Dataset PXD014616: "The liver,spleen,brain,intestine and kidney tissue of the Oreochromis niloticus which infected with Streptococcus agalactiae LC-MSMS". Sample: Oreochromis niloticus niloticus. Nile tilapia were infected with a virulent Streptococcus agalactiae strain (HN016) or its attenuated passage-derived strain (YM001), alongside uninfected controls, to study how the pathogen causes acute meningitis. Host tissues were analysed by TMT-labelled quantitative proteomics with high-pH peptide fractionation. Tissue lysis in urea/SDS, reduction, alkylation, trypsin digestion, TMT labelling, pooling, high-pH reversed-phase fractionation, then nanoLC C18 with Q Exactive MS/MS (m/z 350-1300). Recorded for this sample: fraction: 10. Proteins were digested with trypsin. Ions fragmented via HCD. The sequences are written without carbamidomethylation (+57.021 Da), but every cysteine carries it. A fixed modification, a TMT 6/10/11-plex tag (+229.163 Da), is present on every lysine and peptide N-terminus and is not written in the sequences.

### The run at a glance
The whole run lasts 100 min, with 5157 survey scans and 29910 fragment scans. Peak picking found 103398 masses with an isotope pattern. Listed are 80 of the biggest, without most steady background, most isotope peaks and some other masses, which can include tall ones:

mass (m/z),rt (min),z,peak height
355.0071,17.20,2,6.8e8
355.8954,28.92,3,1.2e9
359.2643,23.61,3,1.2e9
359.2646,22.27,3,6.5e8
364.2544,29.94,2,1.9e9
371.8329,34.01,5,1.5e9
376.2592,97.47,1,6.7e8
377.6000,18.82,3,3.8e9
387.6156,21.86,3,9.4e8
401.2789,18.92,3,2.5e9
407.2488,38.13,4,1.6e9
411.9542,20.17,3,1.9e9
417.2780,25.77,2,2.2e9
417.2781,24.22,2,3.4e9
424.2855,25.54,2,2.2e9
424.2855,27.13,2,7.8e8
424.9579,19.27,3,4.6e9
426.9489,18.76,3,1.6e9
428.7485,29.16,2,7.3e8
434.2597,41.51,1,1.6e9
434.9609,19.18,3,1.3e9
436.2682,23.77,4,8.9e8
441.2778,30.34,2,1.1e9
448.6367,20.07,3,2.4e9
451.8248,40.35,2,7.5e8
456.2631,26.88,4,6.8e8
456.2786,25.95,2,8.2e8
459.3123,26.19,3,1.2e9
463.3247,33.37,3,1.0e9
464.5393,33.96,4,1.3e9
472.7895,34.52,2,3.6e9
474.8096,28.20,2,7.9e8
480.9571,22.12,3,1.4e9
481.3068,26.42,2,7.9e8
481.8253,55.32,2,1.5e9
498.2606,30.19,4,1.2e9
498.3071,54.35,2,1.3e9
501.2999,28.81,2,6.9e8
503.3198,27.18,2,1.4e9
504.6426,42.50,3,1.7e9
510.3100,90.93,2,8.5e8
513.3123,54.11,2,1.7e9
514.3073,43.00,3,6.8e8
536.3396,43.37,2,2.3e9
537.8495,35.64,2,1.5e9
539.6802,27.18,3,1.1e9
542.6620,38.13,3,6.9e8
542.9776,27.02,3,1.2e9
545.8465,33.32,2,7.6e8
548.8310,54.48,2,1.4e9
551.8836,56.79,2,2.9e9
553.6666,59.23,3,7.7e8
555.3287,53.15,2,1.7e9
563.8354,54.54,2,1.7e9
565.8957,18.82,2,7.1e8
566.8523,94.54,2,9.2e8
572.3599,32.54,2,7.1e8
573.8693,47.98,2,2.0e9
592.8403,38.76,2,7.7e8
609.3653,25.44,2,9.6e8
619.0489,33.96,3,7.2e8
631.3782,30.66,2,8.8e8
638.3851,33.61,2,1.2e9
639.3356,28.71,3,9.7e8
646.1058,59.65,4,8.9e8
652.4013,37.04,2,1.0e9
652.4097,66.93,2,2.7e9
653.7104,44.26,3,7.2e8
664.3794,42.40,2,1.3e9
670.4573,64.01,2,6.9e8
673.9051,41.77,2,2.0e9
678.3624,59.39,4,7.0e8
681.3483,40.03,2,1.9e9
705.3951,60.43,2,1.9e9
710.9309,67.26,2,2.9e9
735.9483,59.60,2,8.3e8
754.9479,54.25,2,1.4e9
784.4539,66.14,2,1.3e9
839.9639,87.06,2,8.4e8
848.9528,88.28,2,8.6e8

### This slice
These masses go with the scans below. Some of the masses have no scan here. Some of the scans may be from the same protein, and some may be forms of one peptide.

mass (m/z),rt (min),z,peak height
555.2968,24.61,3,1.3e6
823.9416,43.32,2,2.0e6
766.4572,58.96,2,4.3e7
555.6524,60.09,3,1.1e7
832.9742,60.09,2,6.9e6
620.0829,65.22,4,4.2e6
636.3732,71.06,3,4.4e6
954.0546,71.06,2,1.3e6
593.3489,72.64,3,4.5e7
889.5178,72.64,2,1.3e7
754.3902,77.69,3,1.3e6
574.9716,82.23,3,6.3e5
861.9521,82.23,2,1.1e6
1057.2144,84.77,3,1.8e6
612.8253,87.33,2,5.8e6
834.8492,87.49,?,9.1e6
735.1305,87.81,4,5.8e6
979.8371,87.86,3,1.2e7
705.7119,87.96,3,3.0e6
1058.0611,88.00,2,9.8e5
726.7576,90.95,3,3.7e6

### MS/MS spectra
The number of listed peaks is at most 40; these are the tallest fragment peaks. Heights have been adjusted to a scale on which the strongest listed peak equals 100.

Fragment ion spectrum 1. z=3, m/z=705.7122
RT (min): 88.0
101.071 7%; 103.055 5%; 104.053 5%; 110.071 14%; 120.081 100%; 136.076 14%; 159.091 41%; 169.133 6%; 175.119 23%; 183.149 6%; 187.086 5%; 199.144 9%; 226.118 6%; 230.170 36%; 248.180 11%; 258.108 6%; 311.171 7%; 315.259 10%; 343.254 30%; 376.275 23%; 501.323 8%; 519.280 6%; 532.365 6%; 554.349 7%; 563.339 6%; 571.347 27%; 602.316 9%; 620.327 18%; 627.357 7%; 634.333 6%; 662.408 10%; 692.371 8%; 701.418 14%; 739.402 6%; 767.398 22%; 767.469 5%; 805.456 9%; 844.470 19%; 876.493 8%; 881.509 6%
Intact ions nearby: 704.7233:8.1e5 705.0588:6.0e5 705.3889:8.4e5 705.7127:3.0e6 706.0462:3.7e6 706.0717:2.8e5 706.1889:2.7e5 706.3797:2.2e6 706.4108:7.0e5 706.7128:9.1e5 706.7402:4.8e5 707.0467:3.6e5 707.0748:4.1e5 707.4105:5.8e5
Peptide: MSATFIGNSTAIQELFR (prob. 90%)
Marked peaks: 101.071 [Imm-Q], 104.053 [Imm-M], 120.081 [Imm-F], 175.119 [y1], 230.170 [cleaved tag], 519.280 [b3], 602.316 [b4-H2O], 620.327 [b4], 692.371 [y5], 739.402 [a5], 767.398 [b5], 805.456 [y6], 876.493 [y7]

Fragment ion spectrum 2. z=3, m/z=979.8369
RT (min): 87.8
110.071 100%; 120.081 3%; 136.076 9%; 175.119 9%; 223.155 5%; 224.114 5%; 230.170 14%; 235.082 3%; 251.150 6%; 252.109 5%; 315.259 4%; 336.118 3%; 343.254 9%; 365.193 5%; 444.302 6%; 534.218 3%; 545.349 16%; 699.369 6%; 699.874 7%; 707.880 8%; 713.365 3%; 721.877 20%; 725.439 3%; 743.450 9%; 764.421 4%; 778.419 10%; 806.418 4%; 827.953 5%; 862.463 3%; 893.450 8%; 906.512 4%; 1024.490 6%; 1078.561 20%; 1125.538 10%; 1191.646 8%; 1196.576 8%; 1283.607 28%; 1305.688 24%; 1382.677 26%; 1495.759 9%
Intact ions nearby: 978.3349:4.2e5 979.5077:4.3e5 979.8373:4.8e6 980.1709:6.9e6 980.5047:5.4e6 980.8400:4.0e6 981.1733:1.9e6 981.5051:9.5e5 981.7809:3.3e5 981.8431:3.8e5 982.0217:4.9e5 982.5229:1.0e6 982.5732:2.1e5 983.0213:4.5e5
Peptide: LTTPTYGDLNHLVSATMSGVTTCLR (prob. 99%)
Marked peaks: 110.071 [Imm-H], 136.076 [Imm-Y], 175.119 [y1], 223.155 [int. HL-CO], 224.114 [int. NH-CO], 230.170 [cleaved tag], 251.150 [int. HL], 252.109 [int. NH], 315.259 [a1], 336.118 [int. YGD], 343.254 [b1], 365.193 [int. LNH], 444.302 [b2], 534.218 [int. PTYGD], 545.349 [b3], 713.365 [b11-NH3²⁺], 721.877 [b11²⁺], 725.439 [b5-H2O], 743.450 [b5], 778.419 [b12²⁺], 806.418 [y7], 827.953 [b13²⁺], 862.463 [b14-H2O²⁺], 893.450 [y8], 906.512 [b6], 1024.490 [y9], 1078.561 [b8], 1125.538 [y10], 1191.646 [b9], 1196.576 [y11], 1283.607 [y12], 1305.688 [b10], 1382.677 [y13], 1495.759 [y14]

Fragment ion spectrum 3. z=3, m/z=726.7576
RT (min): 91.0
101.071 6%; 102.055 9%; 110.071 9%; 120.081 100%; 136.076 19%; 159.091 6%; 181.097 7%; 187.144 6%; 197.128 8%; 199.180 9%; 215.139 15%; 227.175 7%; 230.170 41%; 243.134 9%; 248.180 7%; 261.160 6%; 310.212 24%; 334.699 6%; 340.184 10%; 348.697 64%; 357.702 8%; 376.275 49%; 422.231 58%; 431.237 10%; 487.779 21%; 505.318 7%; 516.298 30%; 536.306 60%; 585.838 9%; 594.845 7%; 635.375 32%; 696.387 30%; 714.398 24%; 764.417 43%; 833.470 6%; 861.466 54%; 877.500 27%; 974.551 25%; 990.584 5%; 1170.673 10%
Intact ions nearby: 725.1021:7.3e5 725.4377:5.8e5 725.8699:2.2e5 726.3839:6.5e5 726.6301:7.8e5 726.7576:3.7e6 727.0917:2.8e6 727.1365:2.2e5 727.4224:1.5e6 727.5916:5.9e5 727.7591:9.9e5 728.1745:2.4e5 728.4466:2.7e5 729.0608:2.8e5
Peptide: ATNPTFLLTLIEVCK (prob. 99%)
Marked peaks: 102.055 [Imm-E], 120.081 [Imm-F], 187.144 [int. LT-CO], 197.128 [int. LT-H2O], 199.180 [int. LL-CO], 215.139 [int. LT], 227.175 [int. LL], 230.170 [cleaved tag], 243.134 [int. IE], 261.160 [int. FL], 376.275 [y1], 516.298 [b3], 536.306 [y2], 635.375 [y3], 696.387 [b5-H2O], 714.398 [b5], 764.417 [y4], 833.470 [a6], 861.466 [b6], 877.500 [y5], 974.551 [b7], 990.584 [y6], 1170.673 [b9-H2O]

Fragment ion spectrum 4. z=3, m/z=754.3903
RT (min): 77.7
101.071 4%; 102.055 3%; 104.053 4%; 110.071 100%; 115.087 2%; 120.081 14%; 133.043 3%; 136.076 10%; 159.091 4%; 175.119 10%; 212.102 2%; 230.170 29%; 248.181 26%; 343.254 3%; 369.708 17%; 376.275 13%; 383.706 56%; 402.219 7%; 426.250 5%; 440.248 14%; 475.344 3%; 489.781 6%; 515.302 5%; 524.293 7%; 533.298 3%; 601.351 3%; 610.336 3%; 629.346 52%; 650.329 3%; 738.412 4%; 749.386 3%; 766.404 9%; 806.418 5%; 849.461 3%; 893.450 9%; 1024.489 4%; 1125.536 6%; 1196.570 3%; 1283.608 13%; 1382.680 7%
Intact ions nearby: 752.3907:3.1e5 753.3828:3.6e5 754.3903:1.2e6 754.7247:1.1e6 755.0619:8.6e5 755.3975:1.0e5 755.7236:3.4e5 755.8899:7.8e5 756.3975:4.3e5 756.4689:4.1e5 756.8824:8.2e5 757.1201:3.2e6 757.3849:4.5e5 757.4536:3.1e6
Relative to scan 2, this peptide measures about 676.34 Da lighter. Shared peaks include that scan's y1, y7, y8, y9, y10, y11, y12 and y13. Moved by the same mass, divided by the ion's charge: that scan's b8 to 402.219 (b2 here), b9 to 515.302 (b3 here), b10 to 629.346 (b4 here), b11²⁺ to 383.706 (b5²⁺ here), b12²⁺ to 440.248 (b6²⁺ here).
Peptide: GDLNHLVSATMSGVTTCLR (prob. 99%)
Marked peaks: 104.053 [Imm-M], 110.071 [Imm-H], 133.043 [Imm-C(cam)], 175.119 [y1], 230.170 [cleaved tag], 383.706 [b5²⁺], 402.219 [b2], 440.248 [b6²⁺], 489.781 [b7²⁺], 515.302 [b3], 524.293 [b8-H2O²⁺], 533.298 [b8²⁺], 601.351 [a4], 610.336 [b10-H2O²⁺], 629.346 [b4], 650.329 [y5], 738.412 [a5], 766.404 [b5], 806.418 [y7], 893.450 [y8], 1024.489 [y9], 1125.536 [y10], 1196.570 [y11], 1283.608 [y12], 1382.680 [y13]

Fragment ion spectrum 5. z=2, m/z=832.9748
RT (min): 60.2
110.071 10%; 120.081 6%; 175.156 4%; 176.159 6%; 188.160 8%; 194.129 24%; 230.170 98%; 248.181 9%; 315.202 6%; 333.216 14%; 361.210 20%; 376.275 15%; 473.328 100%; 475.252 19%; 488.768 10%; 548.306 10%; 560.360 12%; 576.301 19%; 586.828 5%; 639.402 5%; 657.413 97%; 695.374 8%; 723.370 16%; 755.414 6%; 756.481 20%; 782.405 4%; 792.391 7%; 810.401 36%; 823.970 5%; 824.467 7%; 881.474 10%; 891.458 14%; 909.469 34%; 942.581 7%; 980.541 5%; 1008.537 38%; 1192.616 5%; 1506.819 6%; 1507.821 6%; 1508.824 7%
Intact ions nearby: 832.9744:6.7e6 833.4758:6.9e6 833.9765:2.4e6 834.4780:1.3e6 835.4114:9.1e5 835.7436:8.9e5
Peptide: MNTFSVVPSPK (prob. 99%)
Marked peaks: 120.081 [Imm-F], 230.170 [cleaved tag], 333.216 [a1], 361.210 [b1], 376.275 [y1], 473.328 [y2], 475.252 [b2], 548.306 [a3], 560.360 [y3], 576.301 [b3], 639.402 [y4-H2O], 657.413 [y4], 695.374 [a4], 723.370 [b4], 756.481 [y5], 782.405 [a5], 792.391 [b5-H2O], 810.401 [b5], 823.970 [parent-H2O²⁺], 824.467 [parent-NH3²⁺], 881.474 [a6], 891.458 [b6-H2O], 909.469 [b6], 942.581 [y7], 980.541 [a7], 1008.537 [b7], 1192.616 [b9]

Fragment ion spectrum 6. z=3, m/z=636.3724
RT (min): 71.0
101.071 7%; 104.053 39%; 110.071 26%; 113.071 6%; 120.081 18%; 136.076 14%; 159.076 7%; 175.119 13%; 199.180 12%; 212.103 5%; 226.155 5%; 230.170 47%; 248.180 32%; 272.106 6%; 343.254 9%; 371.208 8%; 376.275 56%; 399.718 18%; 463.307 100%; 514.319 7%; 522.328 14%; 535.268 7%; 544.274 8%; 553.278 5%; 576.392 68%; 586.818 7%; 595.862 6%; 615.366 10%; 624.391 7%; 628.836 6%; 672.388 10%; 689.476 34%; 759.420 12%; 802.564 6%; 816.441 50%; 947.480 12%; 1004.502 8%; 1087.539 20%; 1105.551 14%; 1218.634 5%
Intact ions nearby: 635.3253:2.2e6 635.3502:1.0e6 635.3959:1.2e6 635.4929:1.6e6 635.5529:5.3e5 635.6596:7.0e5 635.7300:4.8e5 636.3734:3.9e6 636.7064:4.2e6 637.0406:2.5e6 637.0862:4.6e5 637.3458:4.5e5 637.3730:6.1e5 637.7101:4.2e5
Peptide: LGGGTGSGMGTLLISK (prob. 99%)
Marked peaks: 104.053 [Imm-M], 159.076 [int. GT], 230.170 [cleaved tag], 343.254 [b1], 376.275 [y1], 463.307 [y2], 514.319 [b4], 576.392 [y3], 615.366 [b5], 672.388 [b6], 689.476 [y4], 759.420 [b7], 802.564 [y5], 816.441 [b8], 947.480 [b9], 1004.502 [b10], 1087.539 [b11-H2O], 1105.551 [b11], 1218.634 [b12]

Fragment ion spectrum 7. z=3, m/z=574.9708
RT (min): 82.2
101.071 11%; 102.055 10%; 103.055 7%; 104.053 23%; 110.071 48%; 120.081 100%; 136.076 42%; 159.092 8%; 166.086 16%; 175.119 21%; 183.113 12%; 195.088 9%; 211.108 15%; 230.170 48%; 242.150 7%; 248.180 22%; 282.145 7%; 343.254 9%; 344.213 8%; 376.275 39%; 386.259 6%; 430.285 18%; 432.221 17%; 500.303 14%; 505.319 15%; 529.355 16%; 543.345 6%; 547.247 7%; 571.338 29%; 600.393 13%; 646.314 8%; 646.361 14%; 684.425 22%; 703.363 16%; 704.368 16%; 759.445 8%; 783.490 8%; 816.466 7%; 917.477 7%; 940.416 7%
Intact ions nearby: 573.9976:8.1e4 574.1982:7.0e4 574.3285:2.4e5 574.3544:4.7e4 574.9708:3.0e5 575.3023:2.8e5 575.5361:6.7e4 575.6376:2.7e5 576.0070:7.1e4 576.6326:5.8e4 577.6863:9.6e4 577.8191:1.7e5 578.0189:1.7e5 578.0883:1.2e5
Peptide: GVNAIVYMVDAADR (prob. 99%)
Marked peaks: 104.053 [Imm-M], 136.076 [Imm-Y], 175.119 [y1], 230.170 [cleaved tag], 386.259 [b2], 432.221 [y4], 500.303 [b3], 543.345 [a4], 547.247 [y5], 571.338 [b4], 646.314 [y6], 684.425 [b5], 783.490 [b6], 940.416 [y8]

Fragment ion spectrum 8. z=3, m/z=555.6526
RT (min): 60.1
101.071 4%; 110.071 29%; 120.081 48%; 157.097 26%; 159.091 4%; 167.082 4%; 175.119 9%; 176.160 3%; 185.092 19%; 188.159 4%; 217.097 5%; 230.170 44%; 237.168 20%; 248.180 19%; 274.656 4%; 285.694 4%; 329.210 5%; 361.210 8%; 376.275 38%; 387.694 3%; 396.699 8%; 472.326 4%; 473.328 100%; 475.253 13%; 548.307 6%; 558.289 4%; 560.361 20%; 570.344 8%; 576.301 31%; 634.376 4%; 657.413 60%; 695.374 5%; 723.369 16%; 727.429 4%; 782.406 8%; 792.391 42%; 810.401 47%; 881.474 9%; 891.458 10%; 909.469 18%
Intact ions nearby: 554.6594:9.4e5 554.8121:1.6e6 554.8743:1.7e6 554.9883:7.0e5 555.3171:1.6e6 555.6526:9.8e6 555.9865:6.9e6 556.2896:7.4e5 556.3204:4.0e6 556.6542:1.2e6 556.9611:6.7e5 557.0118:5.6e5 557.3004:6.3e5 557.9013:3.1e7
The same neutral mass as scan 5, in a different charge state and at about the same time. The peaks in common include that scan's b3, b4, b5, b6, y1, y2, y3 and y4.
Peptide: MNTFSVVPSPK (prob. 99%)
Marked peaks: 120.081 [Imm-F], 157.097 [int. PS-CO], 167.082 [int. PS-H2O], 185.092 [int. PS], 230.170 [cleaved tag], 237.168 [y2²⁺], 329.210 [y4²⁺], 361.210 [b1], 376.275 [y1], 473.328 [y2], 475.253 [b2], 548.307 [a3], 558.289 [b3-H2O], 560.361 [y3], 576.301 [b3], 657.413 [y4], 695.374 [a4], 723.369 [b4], 782.406 [a5], 792.391 [b5-H2O], 810.401 [b5], 881.474 [a6], 891.458 [b6-H2O], 909.469 [b6]

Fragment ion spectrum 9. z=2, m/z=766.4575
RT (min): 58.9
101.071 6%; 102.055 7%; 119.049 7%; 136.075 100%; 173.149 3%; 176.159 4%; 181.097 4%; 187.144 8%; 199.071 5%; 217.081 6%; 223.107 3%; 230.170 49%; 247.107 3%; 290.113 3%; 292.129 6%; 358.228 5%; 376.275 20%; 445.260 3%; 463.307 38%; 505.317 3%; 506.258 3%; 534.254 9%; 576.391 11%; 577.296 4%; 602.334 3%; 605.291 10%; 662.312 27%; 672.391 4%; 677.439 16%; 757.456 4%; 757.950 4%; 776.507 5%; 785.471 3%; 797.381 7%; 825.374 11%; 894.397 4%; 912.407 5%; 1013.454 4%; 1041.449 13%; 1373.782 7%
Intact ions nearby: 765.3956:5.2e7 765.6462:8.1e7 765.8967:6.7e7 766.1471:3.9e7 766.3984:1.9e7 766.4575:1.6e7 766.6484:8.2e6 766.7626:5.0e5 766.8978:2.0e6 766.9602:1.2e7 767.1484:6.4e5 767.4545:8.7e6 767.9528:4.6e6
Peptide: QSLLENLEK (prob. 45%); else QSIVQLQ[Deamidated]EK (prob. 15%)
More than one peptide fits the precursor and some of the fragments.
Marked peaks for the leading candidate: 101.071 [Imm-Q], 102.055 [Imm-E], 230.170 [cleaved tag], 358.228 [b1], 376.275 [y1], 445.260 [b2], 505.317 [y2], 757.456 [parent-H2O²⁺], 757.950 [parent-NH3²⁺]

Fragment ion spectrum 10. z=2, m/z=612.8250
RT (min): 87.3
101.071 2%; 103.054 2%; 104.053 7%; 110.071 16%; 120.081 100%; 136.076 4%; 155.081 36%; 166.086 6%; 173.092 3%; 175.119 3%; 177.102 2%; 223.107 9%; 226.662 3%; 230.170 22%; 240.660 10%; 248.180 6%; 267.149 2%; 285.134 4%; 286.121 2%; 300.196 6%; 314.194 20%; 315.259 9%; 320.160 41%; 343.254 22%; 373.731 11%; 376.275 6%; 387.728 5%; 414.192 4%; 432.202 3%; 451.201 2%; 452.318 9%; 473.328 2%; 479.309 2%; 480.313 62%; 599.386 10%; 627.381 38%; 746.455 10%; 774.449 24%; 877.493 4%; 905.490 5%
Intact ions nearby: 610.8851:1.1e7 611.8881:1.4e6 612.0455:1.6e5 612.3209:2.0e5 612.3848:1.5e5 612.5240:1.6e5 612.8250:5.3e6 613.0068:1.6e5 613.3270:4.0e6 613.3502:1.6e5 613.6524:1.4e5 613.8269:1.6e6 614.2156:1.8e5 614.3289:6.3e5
Peptide: LHFFMPGF (prob. 99%)
Marked peaks: 104.053 [Imm-M], 110.071 [Imm-H], 120.081 [Imm-F], 155.081 [int. PG], 166.086 [y1], 223.107 [y2], 230.170 [cleaved tag], 285.134 [int. HF], 286.121 [int. MPG], 315.259 [a1], 320.160 [y3], 343.254 [b1], 387.728 [b4²⁺], 432.202 [int. HFF], 451.201 [y4], 452.318 [a2], 480.313 [b2], 599.386 [a3], 627.381 [b3], 746.455 [a4], 774.449 [b4], 877.493 [a5], 905.490 [b5]

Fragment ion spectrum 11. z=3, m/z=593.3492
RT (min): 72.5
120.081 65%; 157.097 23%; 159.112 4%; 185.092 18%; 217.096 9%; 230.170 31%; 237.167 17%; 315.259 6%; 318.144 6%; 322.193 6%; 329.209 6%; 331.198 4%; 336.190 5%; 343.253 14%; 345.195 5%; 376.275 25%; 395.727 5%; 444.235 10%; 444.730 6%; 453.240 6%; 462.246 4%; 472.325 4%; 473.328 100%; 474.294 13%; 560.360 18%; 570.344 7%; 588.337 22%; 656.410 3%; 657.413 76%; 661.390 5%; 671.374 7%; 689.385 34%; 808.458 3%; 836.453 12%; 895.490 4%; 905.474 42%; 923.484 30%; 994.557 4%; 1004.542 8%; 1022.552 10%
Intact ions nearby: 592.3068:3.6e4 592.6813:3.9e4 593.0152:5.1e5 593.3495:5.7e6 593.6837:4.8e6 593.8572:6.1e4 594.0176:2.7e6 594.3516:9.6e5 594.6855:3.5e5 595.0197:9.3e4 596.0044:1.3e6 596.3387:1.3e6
Compared with scan 8, this peptide measures about 113.09 Da heavier. Shared peaks include scan 8's y1, y2, y2²⁺, y3, y4 and y4²⁺. Shifted by that mass: that scan's b1 to 474.294 (b2 here), b2 to 588.337 (b3 here), b3 to 689.385 (b4 here), b4 to 836.453 (b5 here), b5 to 923.484 (b6 here).
Peptide: IMNTFSVVPSPK (prob. 99%)
Marked peaks: 120.081 [Imm-F], 157.097 [int. PS-CO], 185.092 [int. PS], 230.170 [cleaved tag], 237.167 [y2²⁺], 315.259 [a1], 329.209 [y4²⁺], 343.253 [b1], 376.275 [y1], 473.328 [y2], 474.294 [b2], 560.360 [y3], 588.337 [b3], 657.413 [y4], 661.390 [a4], 671.374 [b4-H2O], 689.385 [b4], 808.458 [a5], 836.453 [b5], 895.490 [a6], 905.474 [b6-H2O], 923.484 [b6], 994.557 [a7], 1004.542 [b7-H2O], 1022.552 [b7]

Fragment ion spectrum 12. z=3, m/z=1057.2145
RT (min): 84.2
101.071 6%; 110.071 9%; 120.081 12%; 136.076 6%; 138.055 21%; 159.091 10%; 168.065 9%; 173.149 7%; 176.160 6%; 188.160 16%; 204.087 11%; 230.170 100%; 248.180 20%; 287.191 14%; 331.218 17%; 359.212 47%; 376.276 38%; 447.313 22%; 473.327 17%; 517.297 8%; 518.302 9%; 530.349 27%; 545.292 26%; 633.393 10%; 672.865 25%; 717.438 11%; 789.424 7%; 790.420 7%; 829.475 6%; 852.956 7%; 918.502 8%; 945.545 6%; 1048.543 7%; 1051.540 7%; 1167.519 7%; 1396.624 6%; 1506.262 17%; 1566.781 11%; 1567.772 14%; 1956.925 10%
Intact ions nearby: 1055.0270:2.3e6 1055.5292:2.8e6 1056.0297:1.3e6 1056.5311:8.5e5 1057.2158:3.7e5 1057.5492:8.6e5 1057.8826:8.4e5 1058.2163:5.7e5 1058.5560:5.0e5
Peptide: GPFGQIFRPDNFVFGQSGAGNNWAK (prob. 45%); else GPFGQLFRPDNFVFGQSGAGNNWAK (prob. 45%)
Leucine and isoleucine cannot be told apart here.
Marked peaks for the leading candidate: 101.071 [Imm-Q], 120.081 [Imm-F], 159.091 [Imm-W], 230.170 [cleaved tag], 287.191 [b1], 376.276 [y1], 447.313 [y2], 633.393 [y3], 672.865 [b10²⁺], 829.475 [b6], 852.956 [b13²⁺], 918.502 [y6], 1051.540 [parent-NH3³⁺]

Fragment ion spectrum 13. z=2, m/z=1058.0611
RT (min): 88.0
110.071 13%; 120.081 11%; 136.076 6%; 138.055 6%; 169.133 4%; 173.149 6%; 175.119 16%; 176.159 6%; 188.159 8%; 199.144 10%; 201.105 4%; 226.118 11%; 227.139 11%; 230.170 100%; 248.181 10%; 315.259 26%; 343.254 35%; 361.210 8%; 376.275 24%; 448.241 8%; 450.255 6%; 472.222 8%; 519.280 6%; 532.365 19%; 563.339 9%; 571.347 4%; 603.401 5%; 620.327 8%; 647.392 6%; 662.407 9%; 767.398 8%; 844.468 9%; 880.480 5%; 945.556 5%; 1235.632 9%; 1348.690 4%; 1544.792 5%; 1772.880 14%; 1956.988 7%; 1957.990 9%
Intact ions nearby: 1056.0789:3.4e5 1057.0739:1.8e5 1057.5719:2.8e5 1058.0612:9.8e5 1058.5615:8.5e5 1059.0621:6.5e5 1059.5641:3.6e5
Same neutral mass as scan 1, at another charge and at about the same time. Shared peaks include that scan's b3, b4, b5 and y1.
Peptide: MSATFIGNSTAIQELFR (prob. 90%)
Marked peaks: 120.081 [Imm-F], 175.119 [y1], 230.170 [cleaved tag], 361.210 [b1], 448.241 [b2], 519.280 [b3], 620.327 [b4], 767.398 [b5], 880.480 [b6], 1235.632 [y11]

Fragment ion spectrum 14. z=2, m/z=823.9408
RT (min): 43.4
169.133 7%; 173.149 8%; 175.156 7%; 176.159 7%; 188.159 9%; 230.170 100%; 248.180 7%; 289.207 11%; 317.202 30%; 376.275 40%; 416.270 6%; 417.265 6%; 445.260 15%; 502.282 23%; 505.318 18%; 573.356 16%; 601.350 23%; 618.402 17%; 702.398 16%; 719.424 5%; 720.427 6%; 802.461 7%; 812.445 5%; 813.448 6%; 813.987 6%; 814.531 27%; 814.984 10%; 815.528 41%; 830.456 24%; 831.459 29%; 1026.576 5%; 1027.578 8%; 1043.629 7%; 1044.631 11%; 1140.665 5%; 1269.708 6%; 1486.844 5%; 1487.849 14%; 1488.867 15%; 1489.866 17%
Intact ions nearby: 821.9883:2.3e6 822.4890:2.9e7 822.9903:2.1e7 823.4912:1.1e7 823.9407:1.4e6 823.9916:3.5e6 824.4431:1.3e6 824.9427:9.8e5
Peptide: SVYYNEATGGK (prob. 40%)
Marked peaks: 230.170 [cleaved tag], 289.207 [a1], 317.202 [b1], 376.275 [y1], 416.270 [b2], 573.356 [y4-H2O]

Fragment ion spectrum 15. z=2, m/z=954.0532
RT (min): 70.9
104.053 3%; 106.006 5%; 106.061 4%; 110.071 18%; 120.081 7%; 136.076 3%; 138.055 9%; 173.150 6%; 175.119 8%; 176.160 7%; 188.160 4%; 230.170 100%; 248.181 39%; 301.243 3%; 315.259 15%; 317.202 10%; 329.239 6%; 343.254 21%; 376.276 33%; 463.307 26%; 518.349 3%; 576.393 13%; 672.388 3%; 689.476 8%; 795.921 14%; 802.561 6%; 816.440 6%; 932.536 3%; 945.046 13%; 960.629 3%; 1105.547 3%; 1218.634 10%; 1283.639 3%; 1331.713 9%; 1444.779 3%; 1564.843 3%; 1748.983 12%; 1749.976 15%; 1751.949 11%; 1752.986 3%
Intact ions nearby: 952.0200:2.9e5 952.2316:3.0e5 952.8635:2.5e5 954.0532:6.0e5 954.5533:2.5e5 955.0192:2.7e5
Same neutral mass as scan 6, in a different charge state and at about the same time. Recurring here: scan 6's b8, b11, b12, y1, y2, y3, y4 and y5.
Peptide: LGGGTGSGMGTLLISK (prob. 99%)
Marked peaks: 104.053 [Imm-M], 230.170 [cleaved tag], 315.259 [a1], 343.254 [b1], 376.276 [y1], 463.307 [y2], 576.393 [y3], 672.388 [b6], 689.476 [y4], 802.561 [y5], 816.440 [b8], 945.046 [parent-H2O²⁺], 960.629 [y7], 1105.547 [b11], 1218.634 [b12], 1331.713 [b13], 1564.843 [y15]

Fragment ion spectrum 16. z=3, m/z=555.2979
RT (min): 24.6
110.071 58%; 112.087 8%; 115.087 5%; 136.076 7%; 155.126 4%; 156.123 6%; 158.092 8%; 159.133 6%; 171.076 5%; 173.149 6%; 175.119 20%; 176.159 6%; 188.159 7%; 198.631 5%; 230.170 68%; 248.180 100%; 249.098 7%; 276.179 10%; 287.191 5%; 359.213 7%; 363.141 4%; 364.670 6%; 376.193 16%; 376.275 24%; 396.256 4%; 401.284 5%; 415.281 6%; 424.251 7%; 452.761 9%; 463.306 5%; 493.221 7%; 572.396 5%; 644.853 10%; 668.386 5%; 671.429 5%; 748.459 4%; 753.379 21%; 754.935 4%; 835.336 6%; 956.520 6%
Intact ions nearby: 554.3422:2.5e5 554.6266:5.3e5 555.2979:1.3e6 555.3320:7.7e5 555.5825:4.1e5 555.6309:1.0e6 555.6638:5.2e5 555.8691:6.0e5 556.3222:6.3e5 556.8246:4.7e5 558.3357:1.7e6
Peptide: ELKPCSDGSGR (prob. 60%)
Marked peaks: 112.087 [Imm-R-NH3], 158.092 [y1-NH3], 175.119 [y1], 230.170 [cleaved tag], 359.213 [b1], 376.193 [y4], 415.281 [b3²⁺], 644.853 [b7²⁺], 835.336 [y8]

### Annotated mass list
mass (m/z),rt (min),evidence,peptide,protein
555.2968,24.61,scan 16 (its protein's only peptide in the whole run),ELKPCSDGSGR (uncertain),"SYT7, if the peptide is right (rests on one peptide)"
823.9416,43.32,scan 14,SVYYNEATGGK (only a guess),"tubb4bl, if the peptide is right"
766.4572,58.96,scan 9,QSLLENLEK (only a guess),-
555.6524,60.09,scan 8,MNTFSVVPSPK,tubb4bl
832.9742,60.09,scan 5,MNTFSVVPSPK,tubb4bl
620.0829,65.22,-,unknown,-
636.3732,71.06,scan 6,LGGGTGSGMGTLLISK,tubb4bl
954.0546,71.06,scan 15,LGGGTGSGMGTLLISK,tubb4bl
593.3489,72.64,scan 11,IMNTFSVVPSPK,tubb4bl
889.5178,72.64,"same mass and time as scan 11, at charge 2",IMNTFSVVPSPK,tubb4bl
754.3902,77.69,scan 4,GDLNHLVSATMSGVTTCLR,tubb4bl
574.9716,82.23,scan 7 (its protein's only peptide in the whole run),GVNAIVYMVDAADR,ARL8B (rests on one peptide)
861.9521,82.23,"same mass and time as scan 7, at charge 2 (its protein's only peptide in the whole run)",GVNAIVYMVDAADR,ARL8B (rests on one peptide)
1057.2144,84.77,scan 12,GPFGQIFRPDNFVFGQSGAGNNWAK (I or L uncertain),tubb4bl
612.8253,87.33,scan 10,LHFFMPGF,tubb4bl
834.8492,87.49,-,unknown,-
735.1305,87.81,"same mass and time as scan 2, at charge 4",LTTPTYGDLNHLVSATMSGVTTCLR,tubb4bl
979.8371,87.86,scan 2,LTTPTYGDLNHLVSATMSGVTTCLR,tubb4bl
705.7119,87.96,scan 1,MSATFIGNSTAIQELFR,a variant or close relative of tubb4bl
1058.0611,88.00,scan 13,MSATFIGNSTAIQELFR,a variant or close relative of tubb4bl
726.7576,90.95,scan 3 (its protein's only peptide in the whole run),ATNPTFLLTLIEVCK,SYPL2 (rests on one peptide)

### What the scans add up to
- Scans 1, 2, 4, 5, 6, 8, 10, 11, 12, 13 and 15: 8 peptides of Tubulin beta chain (tubb4bl, I3KWI4) or of its close relatives. Scan 14 may belong here too.